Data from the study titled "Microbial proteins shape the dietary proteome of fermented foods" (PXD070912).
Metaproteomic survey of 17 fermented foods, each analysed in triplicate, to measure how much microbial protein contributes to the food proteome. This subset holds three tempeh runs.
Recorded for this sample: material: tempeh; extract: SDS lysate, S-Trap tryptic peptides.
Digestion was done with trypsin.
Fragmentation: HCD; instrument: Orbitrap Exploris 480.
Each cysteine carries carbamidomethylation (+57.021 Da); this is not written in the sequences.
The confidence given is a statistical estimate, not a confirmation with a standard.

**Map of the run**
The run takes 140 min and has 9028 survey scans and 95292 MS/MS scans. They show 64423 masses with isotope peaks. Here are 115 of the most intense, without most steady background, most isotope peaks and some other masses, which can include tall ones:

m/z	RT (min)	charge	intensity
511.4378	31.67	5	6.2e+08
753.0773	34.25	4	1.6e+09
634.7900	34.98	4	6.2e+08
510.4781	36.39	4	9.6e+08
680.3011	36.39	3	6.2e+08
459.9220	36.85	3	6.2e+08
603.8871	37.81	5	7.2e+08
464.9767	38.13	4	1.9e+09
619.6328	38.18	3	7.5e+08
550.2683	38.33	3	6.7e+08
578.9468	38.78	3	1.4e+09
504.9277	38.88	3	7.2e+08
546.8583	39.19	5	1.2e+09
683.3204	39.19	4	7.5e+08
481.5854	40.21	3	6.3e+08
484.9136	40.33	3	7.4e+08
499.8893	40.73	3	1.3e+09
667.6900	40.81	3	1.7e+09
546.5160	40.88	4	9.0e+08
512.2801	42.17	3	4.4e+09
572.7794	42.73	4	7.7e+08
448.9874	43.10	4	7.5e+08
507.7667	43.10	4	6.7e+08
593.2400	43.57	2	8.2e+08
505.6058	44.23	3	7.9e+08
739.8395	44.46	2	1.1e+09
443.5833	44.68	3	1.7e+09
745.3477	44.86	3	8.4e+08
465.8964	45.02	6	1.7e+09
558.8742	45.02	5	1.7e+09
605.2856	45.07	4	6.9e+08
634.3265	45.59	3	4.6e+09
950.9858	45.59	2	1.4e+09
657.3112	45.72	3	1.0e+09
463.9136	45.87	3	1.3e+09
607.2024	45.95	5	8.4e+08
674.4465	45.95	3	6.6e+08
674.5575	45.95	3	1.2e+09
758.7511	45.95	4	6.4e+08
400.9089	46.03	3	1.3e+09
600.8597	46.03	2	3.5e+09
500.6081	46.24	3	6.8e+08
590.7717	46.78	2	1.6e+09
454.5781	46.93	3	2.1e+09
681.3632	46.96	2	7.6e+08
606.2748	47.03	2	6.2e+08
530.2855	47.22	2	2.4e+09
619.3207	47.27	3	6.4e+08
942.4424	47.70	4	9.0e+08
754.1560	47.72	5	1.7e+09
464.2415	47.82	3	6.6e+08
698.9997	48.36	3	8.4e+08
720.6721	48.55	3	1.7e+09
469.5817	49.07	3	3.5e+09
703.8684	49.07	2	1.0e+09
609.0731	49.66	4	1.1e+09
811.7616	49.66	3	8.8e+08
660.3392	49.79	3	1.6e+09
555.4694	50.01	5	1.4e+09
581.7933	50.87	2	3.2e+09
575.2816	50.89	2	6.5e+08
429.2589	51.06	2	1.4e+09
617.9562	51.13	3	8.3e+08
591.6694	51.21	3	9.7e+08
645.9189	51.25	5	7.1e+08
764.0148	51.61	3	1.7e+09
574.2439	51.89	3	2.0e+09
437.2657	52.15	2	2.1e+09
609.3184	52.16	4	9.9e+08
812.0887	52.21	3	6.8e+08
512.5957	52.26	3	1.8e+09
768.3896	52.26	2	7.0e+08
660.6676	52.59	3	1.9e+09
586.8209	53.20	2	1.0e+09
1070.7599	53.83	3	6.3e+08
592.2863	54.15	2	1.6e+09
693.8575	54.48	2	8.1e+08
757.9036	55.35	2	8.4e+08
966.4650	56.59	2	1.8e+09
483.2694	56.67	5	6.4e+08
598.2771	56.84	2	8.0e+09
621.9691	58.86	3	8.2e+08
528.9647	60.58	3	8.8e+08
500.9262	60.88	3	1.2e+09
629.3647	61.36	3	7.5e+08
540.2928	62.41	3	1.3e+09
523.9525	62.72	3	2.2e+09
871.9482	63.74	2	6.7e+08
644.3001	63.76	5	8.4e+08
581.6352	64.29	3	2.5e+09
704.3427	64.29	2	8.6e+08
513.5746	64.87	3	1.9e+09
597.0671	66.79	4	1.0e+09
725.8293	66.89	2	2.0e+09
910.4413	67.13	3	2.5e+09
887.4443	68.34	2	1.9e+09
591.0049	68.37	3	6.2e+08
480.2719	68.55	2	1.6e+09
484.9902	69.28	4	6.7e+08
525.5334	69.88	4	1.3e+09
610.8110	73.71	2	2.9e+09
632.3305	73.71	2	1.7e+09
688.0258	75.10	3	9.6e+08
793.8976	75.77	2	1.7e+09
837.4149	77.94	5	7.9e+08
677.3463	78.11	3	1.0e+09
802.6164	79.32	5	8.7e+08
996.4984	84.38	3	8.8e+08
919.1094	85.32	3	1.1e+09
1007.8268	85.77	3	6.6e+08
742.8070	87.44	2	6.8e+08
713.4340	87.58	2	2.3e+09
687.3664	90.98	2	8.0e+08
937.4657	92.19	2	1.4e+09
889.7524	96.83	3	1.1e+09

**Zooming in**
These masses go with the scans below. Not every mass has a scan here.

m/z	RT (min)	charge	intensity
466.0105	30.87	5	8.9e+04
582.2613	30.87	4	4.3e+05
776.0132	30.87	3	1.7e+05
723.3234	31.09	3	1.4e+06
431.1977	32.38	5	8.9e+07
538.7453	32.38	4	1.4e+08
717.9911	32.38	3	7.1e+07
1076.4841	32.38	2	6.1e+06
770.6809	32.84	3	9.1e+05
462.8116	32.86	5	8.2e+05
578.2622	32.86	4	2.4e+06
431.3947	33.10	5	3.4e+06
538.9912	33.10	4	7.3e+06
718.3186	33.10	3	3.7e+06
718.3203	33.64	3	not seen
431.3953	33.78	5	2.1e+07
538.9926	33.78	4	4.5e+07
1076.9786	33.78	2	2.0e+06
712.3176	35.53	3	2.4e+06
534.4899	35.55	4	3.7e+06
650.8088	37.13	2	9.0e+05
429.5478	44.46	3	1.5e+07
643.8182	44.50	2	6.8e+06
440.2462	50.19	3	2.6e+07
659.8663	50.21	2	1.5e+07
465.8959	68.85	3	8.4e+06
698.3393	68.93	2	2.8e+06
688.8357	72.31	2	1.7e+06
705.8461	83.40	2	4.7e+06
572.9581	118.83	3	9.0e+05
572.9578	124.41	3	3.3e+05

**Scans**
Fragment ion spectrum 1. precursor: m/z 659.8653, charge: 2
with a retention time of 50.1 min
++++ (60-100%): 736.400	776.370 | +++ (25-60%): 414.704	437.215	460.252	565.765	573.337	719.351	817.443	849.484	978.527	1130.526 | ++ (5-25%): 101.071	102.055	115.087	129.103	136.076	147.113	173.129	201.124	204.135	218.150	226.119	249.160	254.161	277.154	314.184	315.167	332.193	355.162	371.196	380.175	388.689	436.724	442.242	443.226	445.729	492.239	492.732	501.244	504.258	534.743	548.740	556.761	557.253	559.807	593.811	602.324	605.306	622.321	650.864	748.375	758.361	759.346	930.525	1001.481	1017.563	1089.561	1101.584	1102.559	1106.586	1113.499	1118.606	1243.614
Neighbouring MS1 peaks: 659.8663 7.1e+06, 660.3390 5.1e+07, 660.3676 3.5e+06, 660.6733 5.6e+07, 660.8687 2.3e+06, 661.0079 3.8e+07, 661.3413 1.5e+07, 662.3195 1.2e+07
Ion assignments: imm(E) (102.06) | y1-H2O (129.10) | y1 (147.11) | a2 (173.13) | b2 (201.12) | y2 (218.15) | y3-H2O (315.17) | b4-H2O (371.20) | y11^2 (559.81) | parent-H2O^2 (650.86) | y8 (817.44) | y9 (930.53) | y10 (1017.56) | b11 (1101.58) | y11 (1118.61)
Proposed peptide: SLTSIGEKLGDAK
Estimated confidence: very strong
Next best: nothing close
Likely co-fragmented peptide: RPSYTNGPQEIYIQQGK, charge 3, m/z 660.34; its peaks: y2 (204.14) | b2 (254.16) | y3 (332.19) | y4 (460.25) | b4 (504.26) | y5 (573.34) | b5 (605.31) | b6 (719.35) | y6 (736.40) | b7 (776.37) | y7 (849.48) | y8 (978.53) | b9 (1001.48) | y9 (1106.59) | b10 (1130.53) | b11 (1243.61)

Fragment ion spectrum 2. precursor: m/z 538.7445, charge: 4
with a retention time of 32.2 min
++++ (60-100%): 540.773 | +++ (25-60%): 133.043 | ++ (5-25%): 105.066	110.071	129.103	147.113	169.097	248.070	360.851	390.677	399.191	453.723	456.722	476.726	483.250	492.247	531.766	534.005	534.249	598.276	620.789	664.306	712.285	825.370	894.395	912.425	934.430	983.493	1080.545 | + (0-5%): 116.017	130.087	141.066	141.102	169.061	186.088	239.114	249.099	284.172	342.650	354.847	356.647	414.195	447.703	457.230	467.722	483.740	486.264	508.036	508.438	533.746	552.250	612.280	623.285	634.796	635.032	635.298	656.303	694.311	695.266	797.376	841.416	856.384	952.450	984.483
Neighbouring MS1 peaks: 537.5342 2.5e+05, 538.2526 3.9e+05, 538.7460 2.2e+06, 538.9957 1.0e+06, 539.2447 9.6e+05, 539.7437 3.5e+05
Ion assignments: imm(H) (110.07) | y1-H2O (129.10) | y1-NH3 (130.09) | imm(C(cam)) (133.04) | internal PA-CO (141.10) | y1 (147.11) | b2-NH3 (169.06) | internal PA (169.10) | b2 (186.09) | internal TH (239.11) | internal SC (248.07) | y2 (284.17) | b6^2 (356.65) | y10^3 (360.85) | y11^3 (414.20) | b8-H2O^2 (447.70) | y9^2 (492.25) | y10-H2O^2 (531.77) | y14^3 (534.25) | y10^2 (540.77) | b5 (552.25) | y5 (598.28) | y11-NH3^2 (612.28) | y11^2 (620.79) | y17^3 (656.30) | y12^2 (664.31) | y18^3 (694.31) | b6-NH3 (695.27) | b6 (712.29) | a7 (797.38) | b7 (825.37) | y7 (841.42) | y15-NH3^2 (856.38) | b8-H2O (894.40) | y9 (983.49) | y10 (1080.55)
Proposed peptide: ANTHQCLSCPAASRPGCHK
Estimated confidence: very strong
Next best: nothing close

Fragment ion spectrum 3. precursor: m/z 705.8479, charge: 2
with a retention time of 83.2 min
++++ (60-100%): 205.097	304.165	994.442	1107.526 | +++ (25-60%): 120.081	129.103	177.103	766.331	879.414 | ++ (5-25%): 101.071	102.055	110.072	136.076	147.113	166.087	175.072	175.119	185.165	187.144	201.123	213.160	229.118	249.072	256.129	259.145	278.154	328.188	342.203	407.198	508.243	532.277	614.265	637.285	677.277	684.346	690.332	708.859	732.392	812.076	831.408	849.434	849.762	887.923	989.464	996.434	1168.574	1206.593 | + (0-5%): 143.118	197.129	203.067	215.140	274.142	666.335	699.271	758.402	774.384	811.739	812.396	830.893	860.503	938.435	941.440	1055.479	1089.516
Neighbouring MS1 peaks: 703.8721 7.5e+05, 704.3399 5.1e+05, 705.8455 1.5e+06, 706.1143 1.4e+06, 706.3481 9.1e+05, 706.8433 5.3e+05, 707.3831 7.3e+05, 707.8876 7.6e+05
Ion assignments: imm(E) (102.06) | imm(F) (120.08) | y1-H2O (129.10) | y1 (147.11) | a2 (177.10) | internal VI-CO (185.17) | internal ID-CO (201.12) | b2 (205.10) | internal VI (213.16) | internal ID (229.12) | y2 (278.15) | b3 (304.17) | internal VID (328.19) | internal IDI (342.20) | y3 (407.20) | y4 (508.24) | b5 (532.28) | y5 (637.29) | y6 (766.33) | y7 (879.41) | y8 (994.44) | y9-H2O (1089.52) | y9 (1107.53) | y10 (1206.59)
Proposed peptide: GFVIDIEETEMK
Estimated confidence: very strong
Next best: nothing close

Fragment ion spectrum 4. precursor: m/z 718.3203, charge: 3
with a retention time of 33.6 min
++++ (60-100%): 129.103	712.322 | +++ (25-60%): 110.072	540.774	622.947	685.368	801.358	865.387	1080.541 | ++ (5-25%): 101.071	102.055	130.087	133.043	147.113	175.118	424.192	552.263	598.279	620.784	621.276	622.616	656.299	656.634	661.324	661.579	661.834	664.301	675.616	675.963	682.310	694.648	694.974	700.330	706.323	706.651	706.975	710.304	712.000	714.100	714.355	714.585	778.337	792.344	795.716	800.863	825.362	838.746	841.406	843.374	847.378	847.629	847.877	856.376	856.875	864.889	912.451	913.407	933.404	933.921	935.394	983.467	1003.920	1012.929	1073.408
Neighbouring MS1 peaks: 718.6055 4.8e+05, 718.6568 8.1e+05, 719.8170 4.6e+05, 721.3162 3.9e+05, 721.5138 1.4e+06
Against scan 2, this peptide measures about 0.99 Da heavier. Recurring here: that scan's y1, y5, y7, y10, y10^2, y11^2 and y12^2.
Ion assignments: imm(H) (110.07) | y1-H2O (129.10) | y1-NH3 (130.09) | imm(C(cam)) (133.04) | y1 (147.11) | b4 (424.19) | y10^2 (540.77) | y5 (598.28) | y11^2 (620.78) | y16^3 (622.95) | y12^2 (664.30) | parent-H2O^3 (712.32) | b14^2 (778.34) | y14-NH3^2 (792.34) | y14^2 (800.86) | y7 (841.41) | y15-H2O^2 (856.38) | y15-NH3^2 (856.88) | y15^2 (865.39) | y8 (912.45) | y16^2 (933.92) | b17^2 (935.39) | y9 (983.47) | b18^2 (1003.92) | b9 (1073.41) | y10 (1080.54)
Proposed peptide: ANTHQ[+0.9840]CLSCPAASRPGCHK
Estimated confidence: moderate
Next best: AN[+0.9840]THQCLSCPAASRPGCHK - very weak; ANTHQCLSCPAASRPGCHK as its M+1 isotope - very weak

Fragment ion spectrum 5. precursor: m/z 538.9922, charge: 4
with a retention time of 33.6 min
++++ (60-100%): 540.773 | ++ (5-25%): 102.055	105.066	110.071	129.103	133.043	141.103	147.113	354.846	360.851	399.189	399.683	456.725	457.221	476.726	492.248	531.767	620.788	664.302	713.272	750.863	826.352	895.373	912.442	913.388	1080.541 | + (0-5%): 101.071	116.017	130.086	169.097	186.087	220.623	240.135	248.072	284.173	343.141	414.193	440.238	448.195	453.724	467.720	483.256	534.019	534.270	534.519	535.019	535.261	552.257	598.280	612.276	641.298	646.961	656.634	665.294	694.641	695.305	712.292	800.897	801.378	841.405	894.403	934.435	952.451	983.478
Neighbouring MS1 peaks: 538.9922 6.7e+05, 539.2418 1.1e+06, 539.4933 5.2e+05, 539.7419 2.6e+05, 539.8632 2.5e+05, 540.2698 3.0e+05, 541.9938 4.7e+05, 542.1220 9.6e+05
Against scan 2, the neutral mass is about 0.99 Da heavier. Shared peaks include that scan's y9, y9^2, y10, y10^2, y10^3, y11^2, y11^3 and y12^2. Moved by the same mass, divided by the ion's charge: scan 2's b6 to 713.27, b7 to 826.35, y17^3 to 656.63, y18^3 to 694.64.
Ion assignments: imm(H) (110.07) | y1-H2O (129.10) | y1-NH3 (130.09) | imm(C(cam)) (133.04) | internal PA-CO (141.10) | y1 (147.11) | internal PA (169.10) | b2 (186.09) | internal PAA (240.14) | internal SC (248.07) | y2 (284.17) | y10^3 (360.85) | y11^3 (414.19) | b8-H2O^2 (448.20) | y8^2 (456.73) | y9^2 (492.25) | y10-H2O^2 (531.77) | y10^2 (540.77) | y5 (598.28) | y11-NH3^2 (612.28) | y11^2 (620.79) | y17^3 (656.63) | y12^2 (664.30) | y18^3 (694.64) | b6 (713.27) | b7 (826.35) | y7 (841.41) | b8-H2O (895.37) | y8 (912.44) | b8 (913.39) | y9 (983.48) | y10 (1080.54)
Proposed peptide: ANTHQ[+0.9840]CLSCPAASRPGCHK
Estimated confidence: weak
Next best: AN[+0.9840]THQCLSCPAASRPGCHK - very weak
The fragments leave the site open.

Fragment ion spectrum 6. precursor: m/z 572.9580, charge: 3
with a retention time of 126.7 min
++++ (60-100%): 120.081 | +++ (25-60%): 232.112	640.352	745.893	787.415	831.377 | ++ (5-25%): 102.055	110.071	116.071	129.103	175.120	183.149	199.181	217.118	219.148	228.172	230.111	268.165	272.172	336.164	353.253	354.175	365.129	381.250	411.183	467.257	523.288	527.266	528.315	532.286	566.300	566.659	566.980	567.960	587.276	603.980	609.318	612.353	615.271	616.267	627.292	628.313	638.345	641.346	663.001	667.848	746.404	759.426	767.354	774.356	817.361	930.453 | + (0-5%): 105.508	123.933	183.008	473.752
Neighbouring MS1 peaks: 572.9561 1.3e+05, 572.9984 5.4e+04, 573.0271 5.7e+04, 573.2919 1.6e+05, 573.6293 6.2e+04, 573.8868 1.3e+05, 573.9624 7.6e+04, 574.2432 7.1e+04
Ion assignments: y1-H2O (102.06) | imm(H) (110.07) | imm(F) (120.08) | y2 (217.12) | a2 (232.11) | internal PIG (268.17) | y3-H2O (336.16) | y3 (354.18) | internal GFC (365.13) | internal PIGL (381.25) | internal CIH (411.18) | y4 (467.26) | b5 (527.27) | internal PIGLF (528.32) | a6 (612.35) | y5 (627.29) | b6 (640.35) | y6 (774.36) | b7 (787.42) | y7 (831.38) | y8 (930.45)
Proposed peptide: CVPIGLFVGFCIHPT
Estimated confidence: very strong
Next best: nothing close

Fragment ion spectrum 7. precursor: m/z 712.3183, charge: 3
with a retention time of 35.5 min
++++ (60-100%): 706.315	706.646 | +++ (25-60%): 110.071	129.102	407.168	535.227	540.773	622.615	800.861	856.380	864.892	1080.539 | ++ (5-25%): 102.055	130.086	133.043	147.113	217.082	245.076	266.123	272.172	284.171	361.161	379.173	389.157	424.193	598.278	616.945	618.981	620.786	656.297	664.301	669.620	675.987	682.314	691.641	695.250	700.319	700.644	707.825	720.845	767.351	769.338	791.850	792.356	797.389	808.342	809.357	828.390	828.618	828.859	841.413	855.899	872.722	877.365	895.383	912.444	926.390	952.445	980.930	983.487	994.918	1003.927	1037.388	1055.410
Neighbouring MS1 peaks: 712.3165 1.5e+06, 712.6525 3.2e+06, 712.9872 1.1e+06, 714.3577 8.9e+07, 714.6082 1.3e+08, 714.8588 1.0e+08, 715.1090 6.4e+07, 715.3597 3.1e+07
Against scan 2, the neutral mass is about 17.02 Da lighter. The peaks in common include that scan's y5, y7, y9, y10, y10^2, y11^2, y12^2 and y17^3. Shifted by that mass: that scan's b5 to 535.23, b7 to 808.34.
Ion assignments: imm(H) (110.07) | y1-H2O (129.10) | y1-NH3 (130.09) | imm(C(cam)) (133.04) | y1 (147.11) | internal HQ (266.12) | y2 (284.17) | a4 (379.17) | b4-H2O (389.16) | b4 (407.17) | b5 (535.23) | y10^2 (540.77) | y5 (598.28) | y11^2 (620.79) | y16^3 (622.62) | y17^3 (656.30) | y12^2 (664.30) | b6 (695.25) | parent-H2O^3 (706.32) | parent-NH3^3 (706.65) | y13^2 (720.85) | b14^2 (769.34) | y14-H2O^2 (791.85) | y14-NH3^2 (792.36) | y14^2 (800.86) | b7 (808.34) | b15-NH3^2 (809.36) | y7 (841.41) | y15-NH3^2 (856.38) | y15^2 (864.89) | b8-H2O (877.37) | b8 (895.38) | y8 (912.44) | b17^2 (926.39) | y9 (983.49) | b18^2 (994.92) | b9-H2O (1037.39) | b9 (1055.41) | y10 (1080.54)
Proposed peptide: AN[-17.0265]THQCLSCPAASRPGCHK
Estimated confidence: moderate
Next best: nothing close

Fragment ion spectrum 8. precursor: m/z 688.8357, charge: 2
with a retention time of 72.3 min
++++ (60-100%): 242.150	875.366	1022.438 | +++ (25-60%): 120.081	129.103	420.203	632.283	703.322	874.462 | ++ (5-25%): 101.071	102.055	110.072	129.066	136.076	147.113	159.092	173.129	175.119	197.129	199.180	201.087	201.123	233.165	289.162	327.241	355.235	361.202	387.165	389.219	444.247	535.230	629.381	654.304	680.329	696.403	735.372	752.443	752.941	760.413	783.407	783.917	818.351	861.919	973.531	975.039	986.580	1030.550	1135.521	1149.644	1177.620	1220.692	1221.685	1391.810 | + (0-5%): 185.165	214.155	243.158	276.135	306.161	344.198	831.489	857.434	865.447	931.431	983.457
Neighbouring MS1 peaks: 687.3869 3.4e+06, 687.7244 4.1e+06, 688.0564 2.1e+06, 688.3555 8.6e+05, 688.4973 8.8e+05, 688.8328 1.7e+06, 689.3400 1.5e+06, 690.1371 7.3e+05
Ion assignments: a2 (101.07) | imm(F) (120.08) | b2 (129.07) | y1 (175.12) | a3 (214.16) | b3 (242.15) | y2 (306.16) | a4 (327.24) | b4 (355.24) | y3 (420.20) | y4 (535.23) | y5 (632.28) | parent-NH3^2 (680.33) | y6 (703.32) | y7 (818.35) | y8 (875.37) | y9 (1022.44) | y10 (1135.52)
Proposed peptide: GAIIFGDAPN[+0.9840]NMR
Estimated confidence: very strong
Next best: nothing close

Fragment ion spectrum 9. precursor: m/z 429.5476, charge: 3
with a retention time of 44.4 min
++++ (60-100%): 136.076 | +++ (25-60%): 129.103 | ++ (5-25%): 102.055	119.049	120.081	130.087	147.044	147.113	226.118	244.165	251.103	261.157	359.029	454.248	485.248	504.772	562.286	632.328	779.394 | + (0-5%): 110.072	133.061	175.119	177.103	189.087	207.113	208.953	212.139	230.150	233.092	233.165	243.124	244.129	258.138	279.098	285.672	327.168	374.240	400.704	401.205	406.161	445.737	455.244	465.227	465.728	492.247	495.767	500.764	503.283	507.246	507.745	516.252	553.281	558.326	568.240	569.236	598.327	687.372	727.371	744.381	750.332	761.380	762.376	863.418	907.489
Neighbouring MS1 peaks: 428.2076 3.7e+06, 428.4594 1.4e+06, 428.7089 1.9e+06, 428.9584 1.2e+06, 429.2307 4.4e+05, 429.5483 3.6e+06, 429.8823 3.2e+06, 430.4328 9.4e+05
Ion assignments: imm(E) (102.06) | imm(F) (120.08) | y1-H2O (129.10) | y1-NH3 (130.09) | imm(Y) (136.08) | y1 (147.11) | internal TK-H2O (212.14) | internal TK (230.15) | y2-NH3 (244.13) | a2 (251.10) | y2 (261.16) | b2 (279.10) | y3 (374.24) | internal FEE (406.16) | y7-NH3^2 (445.74) | y7^2 (454.25) | internal DTKF (492.25) | y8-H2O^2 (495.77) | y4 (503.28) | y8^2 (504.77) | y9-H2O^2 (553.28) | y9^2 (562.29) | y5 (632.33) | y6-H2O (761.38) | y6 (779.39) | y7 (907.49)
Proposed peptide: YDTKFEEINK
Estimated confidence: very strong
Next best: nothing close

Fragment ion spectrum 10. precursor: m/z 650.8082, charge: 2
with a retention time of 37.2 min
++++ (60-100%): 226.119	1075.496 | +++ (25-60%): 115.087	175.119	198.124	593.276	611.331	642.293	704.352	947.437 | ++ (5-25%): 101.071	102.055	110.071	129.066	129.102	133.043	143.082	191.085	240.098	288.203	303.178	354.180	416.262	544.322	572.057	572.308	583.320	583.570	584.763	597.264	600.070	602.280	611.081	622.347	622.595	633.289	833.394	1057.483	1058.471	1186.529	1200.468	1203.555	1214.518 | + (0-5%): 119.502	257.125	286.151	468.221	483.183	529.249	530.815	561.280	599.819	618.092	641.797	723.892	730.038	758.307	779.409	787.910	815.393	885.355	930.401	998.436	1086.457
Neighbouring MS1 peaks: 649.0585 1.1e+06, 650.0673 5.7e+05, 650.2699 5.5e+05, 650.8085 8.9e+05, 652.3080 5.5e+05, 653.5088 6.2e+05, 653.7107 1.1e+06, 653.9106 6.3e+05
Ion assignments: imm(Q) (101.07) | imm(E) (102.06) | imm(C(cam)) (133.04) | y1 (175.12) | a2 (198.12) | b2 (226.12) | internal QQ (257.13) | y2-NH3 (286.15) | y2 (303.18) | b3 (354.18) | y3 (416.26) | b4 (468.22) | y8-H2O^2 (529.25) | y4 (544.32) | y9-H2O^2 (593.28) | b5 (597.26) | y9^2 (602.28) | parent-H2O^2 (641.80) | parent-NH3^2 (642.29) | y5 (704.35) | y6 (833.39) | b7 (885.36) | y7 (947.44) | b8 (998.44) | y8-H2O (1057.48) | y8-NH3 (1058.47) | y8 (1075.50) | y9-NH3 (1186.53) | y9 (1203.56)
Proposed peptide: PQQNECQIQR
Estimated confidence: very strong
Next best: nothing close

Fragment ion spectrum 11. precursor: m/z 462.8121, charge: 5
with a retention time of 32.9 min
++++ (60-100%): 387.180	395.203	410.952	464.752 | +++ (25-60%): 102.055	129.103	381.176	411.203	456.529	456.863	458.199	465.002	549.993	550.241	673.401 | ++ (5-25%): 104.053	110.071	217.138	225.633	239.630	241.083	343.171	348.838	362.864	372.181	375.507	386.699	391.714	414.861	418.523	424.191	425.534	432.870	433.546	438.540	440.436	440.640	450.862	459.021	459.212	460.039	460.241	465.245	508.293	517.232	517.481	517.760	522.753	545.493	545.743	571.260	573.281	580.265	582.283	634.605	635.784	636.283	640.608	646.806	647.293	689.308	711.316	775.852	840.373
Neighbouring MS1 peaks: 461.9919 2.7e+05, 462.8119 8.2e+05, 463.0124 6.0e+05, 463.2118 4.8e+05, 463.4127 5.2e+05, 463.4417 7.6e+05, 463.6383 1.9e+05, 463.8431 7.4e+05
Ion assignments: imm(E) (102.06) | imm(M) (104.05) | a2 (217.14) | parent-H2O^5 (459.21) | y7-H2O^2 (465.25) | y8^2 (517.76) | y9-H2O^2 (573.28) | y9^2 (582.28) | y10^2 (646.81) | y16^3 (689.31) | y11^2 (711.32) | y12^2 (775.85) | y13^2 (840.37)
Proposed peptide: IMKEEEEEEESKKEEEER
Estimated confidence: strong
Next best: nothing close

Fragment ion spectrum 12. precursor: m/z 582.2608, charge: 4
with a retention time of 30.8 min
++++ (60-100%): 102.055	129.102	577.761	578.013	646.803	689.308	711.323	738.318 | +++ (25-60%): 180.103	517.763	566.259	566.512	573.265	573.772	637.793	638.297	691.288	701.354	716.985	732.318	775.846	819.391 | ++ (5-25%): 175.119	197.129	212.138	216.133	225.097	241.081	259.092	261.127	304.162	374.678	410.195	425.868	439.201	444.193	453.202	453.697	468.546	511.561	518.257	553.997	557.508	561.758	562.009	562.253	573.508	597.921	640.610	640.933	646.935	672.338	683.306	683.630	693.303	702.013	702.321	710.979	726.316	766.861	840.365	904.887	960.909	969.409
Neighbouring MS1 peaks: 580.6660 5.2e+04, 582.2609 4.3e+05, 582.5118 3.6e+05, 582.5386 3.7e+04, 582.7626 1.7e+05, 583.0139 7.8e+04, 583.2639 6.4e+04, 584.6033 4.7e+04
Relative to scan 11, this peptide measures about 15.99 Da heavier. The peaks in common include scan 11's y8^2, y10^2, y11^2, y12^2, y13^2 and y16^3.
Ion assignments: imm(E) (102.06) | y1 (175.12) | b2-CH4SO (197.13) | internal SK (216.13) | internal EE-H2O (241.08) | internal EE (259.09) | b2 (261.13) | y2 (304.16) | y6^2 (410.20) | b7-H2O^2 (444.19) | b7^2 (453.20) | y8^2 (517.76) | y4 (562.25) | parent-CH4SO^4 (566.26) | parent-CH4SO^4 iso1 (566.51) | y9-NH3^2 (573.77) | parent-H2O^4 (577.76) | parent-H2O^4 iso1 (578.01) | y10-H2O^2 (637.79) | y10-H2O^2 iso1 (638.30) | y10^2 (646.80) | y16^3 (689.31) | y5 (691.29) | y11-H2O^2 (702.32) | y11^2 (711.32) | y17^3 (738.32) | y12^2 (775.85) | y6 (819.39) | y13^2 (840.37) | y14^2 (904.89) | y15^2 (969.41)
Proposed peptide: IM[+15.9949]KEEEEEEESKKEEEER
Estimated confidence: very strong
Next best: nothing close

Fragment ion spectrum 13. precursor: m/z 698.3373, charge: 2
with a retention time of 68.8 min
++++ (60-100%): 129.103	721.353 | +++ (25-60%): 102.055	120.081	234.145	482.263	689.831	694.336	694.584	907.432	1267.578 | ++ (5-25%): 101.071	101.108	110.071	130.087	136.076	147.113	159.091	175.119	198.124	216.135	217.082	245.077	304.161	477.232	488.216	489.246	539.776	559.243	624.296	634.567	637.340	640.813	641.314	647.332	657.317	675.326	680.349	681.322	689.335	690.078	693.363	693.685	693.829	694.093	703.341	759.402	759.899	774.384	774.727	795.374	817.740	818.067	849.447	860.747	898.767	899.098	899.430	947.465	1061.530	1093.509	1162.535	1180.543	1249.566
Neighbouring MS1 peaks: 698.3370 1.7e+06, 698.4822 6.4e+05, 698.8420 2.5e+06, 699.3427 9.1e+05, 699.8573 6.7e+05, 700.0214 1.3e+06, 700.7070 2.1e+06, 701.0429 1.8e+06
Ion assignments: a1 (101.11) | imm(E) (102.06) | imm(F) (120.08) | y1-H2O (129.10) | y1-NH3 (130.09) | y1 (147.11) | imm(W) (159.09) | b2-H2O (198.12) | b2 (216.14) | internal ES (217.08) | y2 (234.15) | y5 (477.23) | internal PFGGE (488.22) | b4 (489.25) | y6 (624.30) | a5 (647.33) | b5-H2O (657.32) | b5 (675.33) | parent-H2O^2 (689.34) | parent-NH3^2 (689.83) | y7-H2O (703.34) | y7 (721.35) | y8 (907.43) | y9 (1093.51) | b10 (1162.54) | y10 (1180.54) | b11 (1249.57) | y11 (1267.58)
Proposed peptide: KSSWWPFGGESK
Estimated confidence: very strong
Next best: nothing close

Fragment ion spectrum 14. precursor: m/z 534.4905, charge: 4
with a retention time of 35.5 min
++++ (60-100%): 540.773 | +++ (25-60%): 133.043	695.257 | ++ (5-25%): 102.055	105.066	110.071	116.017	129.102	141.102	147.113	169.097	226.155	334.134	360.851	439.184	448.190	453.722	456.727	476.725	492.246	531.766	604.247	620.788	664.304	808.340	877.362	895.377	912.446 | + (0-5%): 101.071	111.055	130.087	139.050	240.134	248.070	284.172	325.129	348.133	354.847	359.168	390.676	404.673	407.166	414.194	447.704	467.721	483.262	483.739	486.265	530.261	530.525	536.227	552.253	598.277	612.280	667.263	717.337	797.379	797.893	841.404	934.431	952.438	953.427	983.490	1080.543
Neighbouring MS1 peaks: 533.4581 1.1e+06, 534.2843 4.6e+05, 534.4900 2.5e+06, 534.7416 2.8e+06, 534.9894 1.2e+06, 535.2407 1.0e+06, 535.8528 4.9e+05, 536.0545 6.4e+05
Relative to scan 2, the neutral mass is about 17.02 Da lighter. Shared peaks include that scan's y9, y9^2, y10, y10^2, y10^3, y11^2, y11^3 and y12^2. Moved by the same mass, divided by the ion's charge: scan 2's b6 to 695.26, b6^2 to 348.13, b7 to 808.34.
Ion assignments: imm(Q) (101.07) | imm(H) (110.07) | y1-H2O (129.10) | y1-NH3 (130.09) | imm(C(cam)) (133.04) | internal PA-CO (141.10) | y1 (147.11) | internal PA (169.10) | internal PAA (240.13) | internal SC (248.07) | y2 (284.17) | b6^2 (348.13) | y10^3 (360.85) | b7^2 (404.67) | b4 (407.17) | y11^3 (414.19) | b8-H2O^2 (439.18) | b8^2 (448.19) | y8^2 (456.73) | y9^2 (492.25) | y10-H2O^2 (531.77) | y10^2 (540.77) | y5 (598.28) | y11-NH3^2 (612.28) | y11^2 (620.79) | y12^2 (664.30) | a6 (667.26) | b6 (695.26) | b7 (808.34) | y7 (841.40) | b8-H2O (877.36) | b8 (895.38) | y8 (912.45) | y9 (983.49) | y10 (1080.54)
Proposed peptide: AN[-17.0265]THQCLSCPAASRPGCHK
Estimated confidence: moderate
Next best: ANTHQ[-17.0265]CLSCPAASRPGCHK - very weak
The fragments leave the site open.

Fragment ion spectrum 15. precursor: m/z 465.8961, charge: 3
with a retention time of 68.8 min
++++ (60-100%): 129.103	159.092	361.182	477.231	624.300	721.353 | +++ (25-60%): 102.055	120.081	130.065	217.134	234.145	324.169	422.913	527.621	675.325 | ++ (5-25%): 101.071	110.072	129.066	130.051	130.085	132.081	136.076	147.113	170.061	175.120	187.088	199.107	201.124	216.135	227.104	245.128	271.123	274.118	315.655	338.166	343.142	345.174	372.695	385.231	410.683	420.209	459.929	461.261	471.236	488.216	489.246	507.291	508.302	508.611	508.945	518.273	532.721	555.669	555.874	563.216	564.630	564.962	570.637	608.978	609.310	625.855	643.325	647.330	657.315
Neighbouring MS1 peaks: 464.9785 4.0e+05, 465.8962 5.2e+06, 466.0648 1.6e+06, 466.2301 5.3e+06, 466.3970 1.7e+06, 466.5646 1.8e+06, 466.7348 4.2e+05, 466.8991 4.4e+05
The same neutral mass as scan 13, at another charge and at about the same time. The peaks in common include that scan's b2, b4, b5, y1, y2, y5, y6 and y7.
Ion assignments: imm(E) (102.06) | imm(F) (120.08) | y1-H2O (129.10) | y1-NH3 (130.09) | y1 (147.11) | imm(W) (159.09) | b2-NH3 (199.11) | b2 (216.14) | y2 (234.15) | b4^2 (245.13) | internal SW (274.12) | b5^2 (338.17) | y3-H2O (345.17) | y7^2 (361.18) | y4 (420.21) | b4-H2O (471.24) | y5 (477.23) | internal PFGGE (488.22) | b4 (489.25) | y6 (624.30) | a5 (647.33) | b5-H2O (657.32) | b5 (675.33) | y7 (721.35)
Proposed peptide: KSSWWPFGGESK
Estimated confidence: very strong
Next best: nothing close

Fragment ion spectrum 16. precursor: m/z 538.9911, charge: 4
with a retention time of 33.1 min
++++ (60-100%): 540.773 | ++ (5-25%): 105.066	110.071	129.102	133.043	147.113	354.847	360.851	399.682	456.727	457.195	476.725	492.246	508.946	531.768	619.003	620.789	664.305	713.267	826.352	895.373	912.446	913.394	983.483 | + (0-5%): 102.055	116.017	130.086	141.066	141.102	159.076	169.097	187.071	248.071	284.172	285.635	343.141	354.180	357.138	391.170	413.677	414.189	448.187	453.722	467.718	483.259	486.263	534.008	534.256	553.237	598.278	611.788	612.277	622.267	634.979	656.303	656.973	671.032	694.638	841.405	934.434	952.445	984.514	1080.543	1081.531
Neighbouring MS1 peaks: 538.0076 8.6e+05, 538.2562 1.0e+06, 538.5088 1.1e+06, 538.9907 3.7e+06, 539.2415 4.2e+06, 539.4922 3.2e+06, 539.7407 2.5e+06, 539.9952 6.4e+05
Relative to scan 2, this peptide measures about 0.99 Da heavier. The peaks in common include scan 2's y9^2, y10, y10^2, y10^3, y11^2, y11^3, y12^2 and y17^3. Moved by the same mass, divided by the ion's charge: that scan's b2 to 187.07, b5 to 553.24, b6 to 713.27, b6^2 to 357.14, b7 to 826.35.
Ion assignments: imm(H) (110.07) | y1-H2O (129.10) | y1-NH3 (130.09) | imm(C(cam)) (133.04) | internal PA-CO (141.10) | y1 (147.11) | a2 (159.08) | internal PA (169.10) | b2 (187.07) | internal SC (248.07) | y2 (284.17) | b6^2 (357.14) | y10^3 (360.85) | b7^2 (413.68) | y11^3 (414.19) | b8-H2O^2 (448.19) | y8^2 (456.73) | b8^2 (457.20) | y9^2 (492.25) | y10-H2O^2 (531.77) | y10^2 (540.77) | b5 (553.24) | y5 (598.28) | y11-H2O^2 (611.79) | y11-NH3^2 (612.28) | y11^2 (620.79) | y17^3 (656.30) | y12^2 (664.31) | y18^3 (694.64) | b6 (713.27) | b7 (826.35) | y7 (841.41) | b8-H2O (895.37) | y8 (912.45) | y9 (983.48) | y10 (1080.54)
Proposed peptide: AN[+0.9840]THQCLSCPAASRPGCHK
Estimated confidence: strong
Next best: nothing close

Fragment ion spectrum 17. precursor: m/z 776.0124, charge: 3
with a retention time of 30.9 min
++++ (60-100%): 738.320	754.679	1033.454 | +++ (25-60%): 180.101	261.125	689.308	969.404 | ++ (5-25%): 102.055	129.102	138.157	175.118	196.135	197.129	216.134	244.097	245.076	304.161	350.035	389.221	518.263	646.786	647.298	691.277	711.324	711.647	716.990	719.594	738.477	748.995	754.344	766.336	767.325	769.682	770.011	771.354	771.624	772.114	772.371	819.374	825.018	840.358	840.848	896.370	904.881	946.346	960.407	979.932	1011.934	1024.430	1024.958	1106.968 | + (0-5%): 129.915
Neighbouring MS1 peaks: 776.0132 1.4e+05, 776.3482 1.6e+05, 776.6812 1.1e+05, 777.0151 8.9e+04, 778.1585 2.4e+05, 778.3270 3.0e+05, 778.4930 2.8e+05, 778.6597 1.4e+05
Same neutral mass as scan 12, at another charge and at about the same time. Shared peaks include that scan's y5, y6, y11^2, y13^2, y14^2, y15^2, y16^3 and y17^3.
Ion assignments: imm(E) (102.06) | y1 (175.12) | b2-CH4SO (197.13) | internal SK (216.13) | b2 (261.13) | y2 (304.16) | b3 (389.22) | b4 (518.26) | b5 (647.30) | y16^3 (689.31) | y5 (691.28) | y11^2 (711.32) | y17^3 (738.32) | parent-CH4SO^3 (754.68) | y12-NH3^2 (767.33) | parent-H2O^3 (770.01) | y6 (819.37) | y13^2 (840.36) | y14-NH3^2 (896.37) | y14^2 (904.88) | y15-H2O^2 (960.41) | y15^2 (969.40) | b16^2 (1011.93) | y16^2 (1033.45) | y17^2 (1106.97)
Proposed peptide: IM[+15.9949]KEEEEEEESKKEEEER
Estimated confidence: very strong
Next best: nothing close

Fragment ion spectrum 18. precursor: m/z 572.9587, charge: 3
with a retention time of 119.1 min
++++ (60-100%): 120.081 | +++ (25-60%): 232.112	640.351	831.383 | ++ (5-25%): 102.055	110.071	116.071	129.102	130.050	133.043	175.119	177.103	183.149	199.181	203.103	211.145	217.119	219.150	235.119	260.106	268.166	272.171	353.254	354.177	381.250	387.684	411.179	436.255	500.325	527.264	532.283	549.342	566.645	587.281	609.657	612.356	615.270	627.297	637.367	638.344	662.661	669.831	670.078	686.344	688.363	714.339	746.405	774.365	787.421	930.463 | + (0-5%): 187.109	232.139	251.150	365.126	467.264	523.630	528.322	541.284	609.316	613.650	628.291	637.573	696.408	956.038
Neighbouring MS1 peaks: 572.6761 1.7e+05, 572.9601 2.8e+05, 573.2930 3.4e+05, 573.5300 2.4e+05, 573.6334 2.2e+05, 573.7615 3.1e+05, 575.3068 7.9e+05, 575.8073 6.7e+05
The same precursor as scan 6, but 8 min earlier. The peaks in common include scan 6's b7, y2, y3, y4, y5, y6, y7 and y8.
Ion assignments: y1-H2O (102.06) | imm(H) (110.07) | imm(F) (120.08) | a1 (133.04) | internal PI-CO (183.15) | internal PI (211.15) | y2 (217.12) | a2 (232.11) | internal HP (235.12) | internal IH (251.15) | b2 (260.11) | internal PIG (268.17) | y3 (354.18) | internal GFC (365.13) | internal PIGL (381.25) | y6^2 (387.68) | internal CIH (411.18) | y4 (467.26) | b5 (527.26) | internal PIGLF (528.32) | a6 (612.36) | y5 (627.30) | b6 (640.35) | y6 (774.37) | b7 (787.42) | y7 (831.38) | y8 (930.46)
Proposed peptide: CVPIGLFVGFCIHPT
Estimated confidence: very strong
Next best: nothing close

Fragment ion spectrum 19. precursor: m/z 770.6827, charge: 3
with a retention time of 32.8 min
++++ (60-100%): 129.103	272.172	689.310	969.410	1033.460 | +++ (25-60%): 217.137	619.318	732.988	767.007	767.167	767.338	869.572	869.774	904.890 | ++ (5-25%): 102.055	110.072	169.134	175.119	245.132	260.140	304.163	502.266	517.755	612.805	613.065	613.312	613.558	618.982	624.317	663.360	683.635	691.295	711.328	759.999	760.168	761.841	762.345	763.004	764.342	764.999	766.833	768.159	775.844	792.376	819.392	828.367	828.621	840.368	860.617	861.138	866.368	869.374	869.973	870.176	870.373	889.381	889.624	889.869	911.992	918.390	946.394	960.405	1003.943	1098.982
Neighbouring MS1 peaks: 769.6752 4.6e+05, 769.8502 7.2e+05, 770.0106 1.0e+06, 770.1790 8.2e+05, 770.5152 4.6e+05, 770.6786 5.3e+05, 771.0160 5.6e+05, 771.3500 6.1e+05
The same neutral mass as scan 11, at another charge and at about the same time. The peaks in common include scan 11's y8^2, y11^2, y12^2, y13^2 and y16^3.
Ion assignments: imm(E) (102.06) | y1 (175.12) | a2 (217.14) | b2 (245.13) | y2 (304.16) | b4 (502.27) | y8^2 (517.76) | y16^3 (689.31) | y5 (691.30) | y11^2 (711.33) | y17^3 (732.99) | parent-NH3^3 (765.00) | y12-H2O^2 (766.83) | y12-NH3^2 (767.34) | y12^2 (775.84) | y6 (819.39) | y13^2 (840.37) | y14^2 (904.89) | y15-H2O^2 (960.41) | y15^2 (969.41) | b16^2 (1003.94) | y16^2 (1033.46) | y17^2 (1098.98)
Proposed peptide: IMKEEEEEEESKKEEEER
Estimated confidence: very strong
Next best: nothing close

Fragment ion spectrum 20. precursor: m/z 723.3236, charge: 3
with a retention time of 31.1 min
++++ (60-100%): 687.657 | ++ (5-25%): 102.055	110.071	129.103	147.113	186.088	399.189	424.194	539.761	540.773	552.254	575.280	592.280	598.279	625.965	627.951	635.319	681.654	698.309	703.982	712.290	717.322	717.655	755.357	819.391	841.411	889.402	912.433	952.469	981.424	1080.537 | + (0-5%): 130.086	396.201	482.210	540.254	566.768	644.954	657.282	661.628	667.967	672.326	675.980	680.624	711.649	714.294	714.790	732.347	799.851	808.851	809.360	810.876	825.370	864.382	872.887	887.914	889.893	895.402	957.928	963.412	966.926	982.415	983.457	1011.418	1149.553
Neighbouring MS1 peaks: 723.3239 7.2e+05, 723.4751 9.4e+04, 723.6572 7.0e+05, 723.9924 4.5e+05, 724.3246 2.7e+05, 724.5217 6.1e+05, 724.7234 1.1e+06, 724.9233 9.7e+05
Ion assignments: no assignments
Proposed peptide: no confident match

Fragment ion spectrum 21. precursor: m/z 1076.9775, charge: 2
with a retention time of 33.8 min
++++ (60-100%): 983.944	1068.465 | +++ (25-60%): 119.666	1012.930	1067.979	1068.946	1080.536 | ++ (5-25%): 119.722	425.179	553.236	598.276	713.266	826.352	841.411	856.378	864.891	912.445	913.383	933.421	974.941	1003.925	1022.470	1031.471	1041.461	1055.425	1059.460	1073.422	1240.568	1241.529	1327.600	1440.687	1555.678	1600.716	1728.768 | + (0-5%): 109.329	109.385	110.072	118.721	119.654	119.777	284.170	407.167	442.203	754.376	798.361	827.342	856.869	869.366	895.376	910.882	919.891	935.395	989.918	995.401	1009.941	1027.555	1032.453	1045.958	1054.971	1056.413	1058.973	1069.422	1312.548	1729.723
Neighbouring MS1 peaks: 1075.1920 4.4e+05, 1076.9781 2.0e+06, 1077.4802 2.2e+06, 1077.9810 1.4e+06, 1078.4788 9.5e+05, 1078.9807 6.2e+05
The same neutral mass as scan 16, in a different charge state. The peaks in common include that scan's b5, b6, b7, y2, y5, y7, y8 and y10.
Ion assignments: imm(H) (110.07) | y2 (284.17) | b4-H2O (407.17) | b4 (425.18) | b5 (553.24) | y5 (598.28) | b6 (713.27) | y6 (754.38) | a7 (798.36) | b7 (826.35) | y7 (841.41) | y15-NH3^2 (856.38) | y15^2 (864.89) | b8-H2O (895.38) | y8 (912.45) | b8 (913.38) | y16^2 (933.42) | b17^2 (935.40) | y17-H2O^2 (974.94) | y17^2 (983.94) | b18-NH3^2 (995.40) | b18^2 (1003.93) | y18-H2O^2 (1032.45) | y18^2 (1041.46) | parent-H2O^2 (1067.98) | parent-NH3^2 (1068.47) | b9 (1073.42) | y10 (1080.54) | y11 (1240.57) | b12 (1312.55) | y12 (1327.60) | y13 (1440.69) | b14 (1555.68) | y14 (1600.72) | y15 (1728.77)
Proposed peptide: AN[+0.9840]THQCLSCPAASRPGCHK
Estimated confidence: very strong
Next best: nothing close

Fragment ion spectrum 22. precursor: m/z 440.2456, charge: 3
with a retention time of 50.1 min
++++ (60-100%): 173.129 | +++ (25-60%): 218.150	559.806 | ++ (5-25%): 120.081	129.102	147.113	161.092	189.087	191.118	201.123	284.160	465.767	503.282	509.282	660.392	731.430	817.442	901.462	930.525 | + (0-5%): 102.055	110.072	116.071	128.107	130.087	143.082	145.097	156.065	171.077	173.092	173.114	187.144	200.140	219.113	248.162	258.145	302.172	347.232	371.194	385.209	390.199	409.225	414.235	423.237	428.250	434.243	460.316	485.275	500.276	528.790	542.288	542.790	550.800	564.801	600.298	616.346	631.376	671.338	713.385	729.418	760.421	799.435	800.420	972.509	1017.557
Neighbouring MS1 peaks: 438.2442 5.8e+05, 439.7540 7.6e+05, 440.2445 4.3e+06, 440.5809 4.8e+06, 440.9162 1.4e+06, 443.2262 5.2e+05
Same neutral mass as scan 1, in a different charge state and at about the same time. Recurring here: that scan's b2, y1, y2, y8, y9, y10 and y11^2.
Ion assignments: imm(E) (102.06) | y1-H2O (129.10) | y1-NH3 (130.09) | y1 (147.11) | internal TS-CO (161.09) | internal TS-H2O (171.08) | a2 (173.13) | internal TS (189.09) | y2-H2O (200.14) | b2 (201.12) | y2 (218.15) | internal EK (258.15) | b3-H2O (284.16) | b3 (302.17) | b4-H2O (371.19) | y4 (390.20) | y8^2 (409.23) | internal KLGD (414.24) | internal IGEK (428.25) | parent-H2O^3 (434.24) | y9^2 (465.77) | y5-H2O (485.28) | y10-H2O^2 (500.28) | y5 (503.28) | y10^2 (509.28) | b11-H2O^2 (542.29) | b11-H2O^2 iso1 (542.79) | y11-H2O^2 (550.80) | y11^2 (559.81) | y12^2 (616.35) | y6 (631.38) | y7 (760.42) | y8-NH3 (800.42) | y8 (817.44) | y9 (930.53) | y10 (1017.56)
Proposed peptide: SLTSIGEKLGDAK
Estimated confidence: very strong
Next best: nothing close

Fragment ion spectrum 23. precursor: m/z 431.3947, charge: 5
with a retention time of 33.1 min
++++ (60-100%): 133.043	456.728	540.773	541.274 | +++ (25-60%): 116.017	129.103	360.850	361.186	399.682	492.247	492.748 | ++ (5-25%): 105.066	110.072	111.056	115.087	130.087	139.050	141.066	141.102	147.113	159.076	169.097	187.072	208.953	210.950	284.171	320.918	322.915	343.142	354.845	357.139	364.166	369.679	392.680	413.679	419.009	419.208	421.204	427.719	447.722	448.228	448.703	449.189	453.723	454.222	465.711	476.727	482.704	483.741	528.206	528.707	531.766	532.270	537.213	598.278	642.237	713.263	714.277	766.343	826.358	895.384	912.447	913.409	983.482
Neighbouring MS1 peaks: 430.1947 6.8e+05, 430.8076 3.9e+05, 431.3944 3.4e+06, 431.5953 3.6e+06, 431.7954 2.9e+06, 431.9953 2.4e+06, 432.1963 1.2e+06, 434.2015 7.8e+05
The same neutral mass as scan 16, in a different charge state and at about the same time. Recurring here: that scan's y2, y5, y8, y8^2, y9, y9^2, y10^2 and y10^3.
Ion assignments: imm(H) (110.07) | y1-H2O (129.10) | y1-NH3 (130.09) | imm(C(cam)) (133.04) | internal PA-CO (141.10) | y1 (147.11) | a2 (159.08) | internal PA (169.10) | b2 (187.07) | y2 (284.17) | b6^2 (357.14) | y10^3 (360.85) | y10^3 iso1 (361.19) | b7^2 (413.68) | y7^2 (421.20) | y8-H2O^2 (447.72) | y8^2 (456.73) | y9^2 (492.25) | b9-H2O^2 (528.21) | b9-H2O^2 iso1 (528.71) | y10-H2O^2 (531.77) | b9^2 (537.21) | y10^2 (540.77) | y10^2 iso1 (541.27) | y5 (598.28) | b6 (713.26) | b7 (826.36) | b8-H2O (895.38) | y8 (912.45) | y9 (983.48)
Proposed peptide: AN[+0.9840]THQCLSCPAASRPGCHK
Estimated confidence: strong
Next best: nothing close

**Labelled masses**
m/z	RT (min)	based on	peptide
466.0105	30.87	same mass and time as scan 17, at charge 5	IM[+15.9949]KEEEEEEESKKEEEER
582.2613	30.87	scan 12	IM[+15.9949]KEEEEEEESKKEEEER
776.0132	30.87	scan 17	IM[+15.9949]KEEEEEEESKKEEEER
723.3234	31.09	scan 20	not assigned
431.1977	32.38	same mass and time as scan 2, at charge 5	ANTHQCLSCPAASRPGCHK
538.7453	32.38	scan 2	ANTHQCLSCPAASRPGCHK
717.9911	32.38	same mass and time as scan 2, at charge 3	ANTHQCLSCPAASRPGCHK
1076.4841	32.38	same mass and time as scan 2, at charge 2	ANTHQCLSCPAASRPGCHK
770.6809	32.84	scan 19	IMKEEEEEEESKKEEEER
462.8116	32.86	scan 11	IMKEEEEEEESKKEEEER
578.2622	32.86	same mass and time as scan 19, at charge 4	IMKEEEEEEESKKEEEER
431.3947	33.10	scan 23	AN[+0.9840]THQCLSCPAASRPGCHK
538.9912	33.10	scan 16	AN[+0.9840]THQCLSCPAASRPGCHK
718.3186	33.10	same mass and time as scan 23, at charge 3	AN[+0.9840]THQCLSCPAASRPGCHK
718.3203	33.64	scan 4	ANTHQ[+0.9840]CLSCPAASRPGCHK (modification uncertain)
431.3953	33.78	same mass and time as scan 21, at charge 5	AN[+0.9840]THQCLSCPAASRPGCHK
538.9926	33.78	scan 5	ANTHQ[+0.9840]CLSCPAASRPGCHK (site uncertain)
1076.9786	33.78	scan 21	AN[+0.9840]THQCLSCPAASRPGCHK
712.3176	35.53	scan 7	AN[-17.0265]THQCLSCPAASRPGCHK (uncertain)
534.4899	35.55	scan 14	AN[-17.0265]THQCLSCPAASRPGCHK (uncertain)
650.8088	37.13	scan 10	PQQNECQIQR
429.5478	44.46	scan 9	YDTKFEEINK
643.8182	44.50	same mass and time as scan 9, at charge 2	YDTKFEEINK
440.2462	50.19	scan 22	SLTSIGEKLGDAK
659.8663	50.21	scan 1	SLTSIGEKLGDAK
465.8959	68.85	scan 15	KSSWWPFGGESK
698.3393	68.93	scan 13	KSSWWPFGGESK
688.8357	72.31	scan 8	GAIIFGDAPN[+0.9840]NMR
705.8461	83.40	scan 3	GFVIDIEETEMK
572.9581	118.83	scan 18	CVPIGLFVGFCIHPT
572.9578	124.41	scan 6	CVPIGLFVGFCIHPT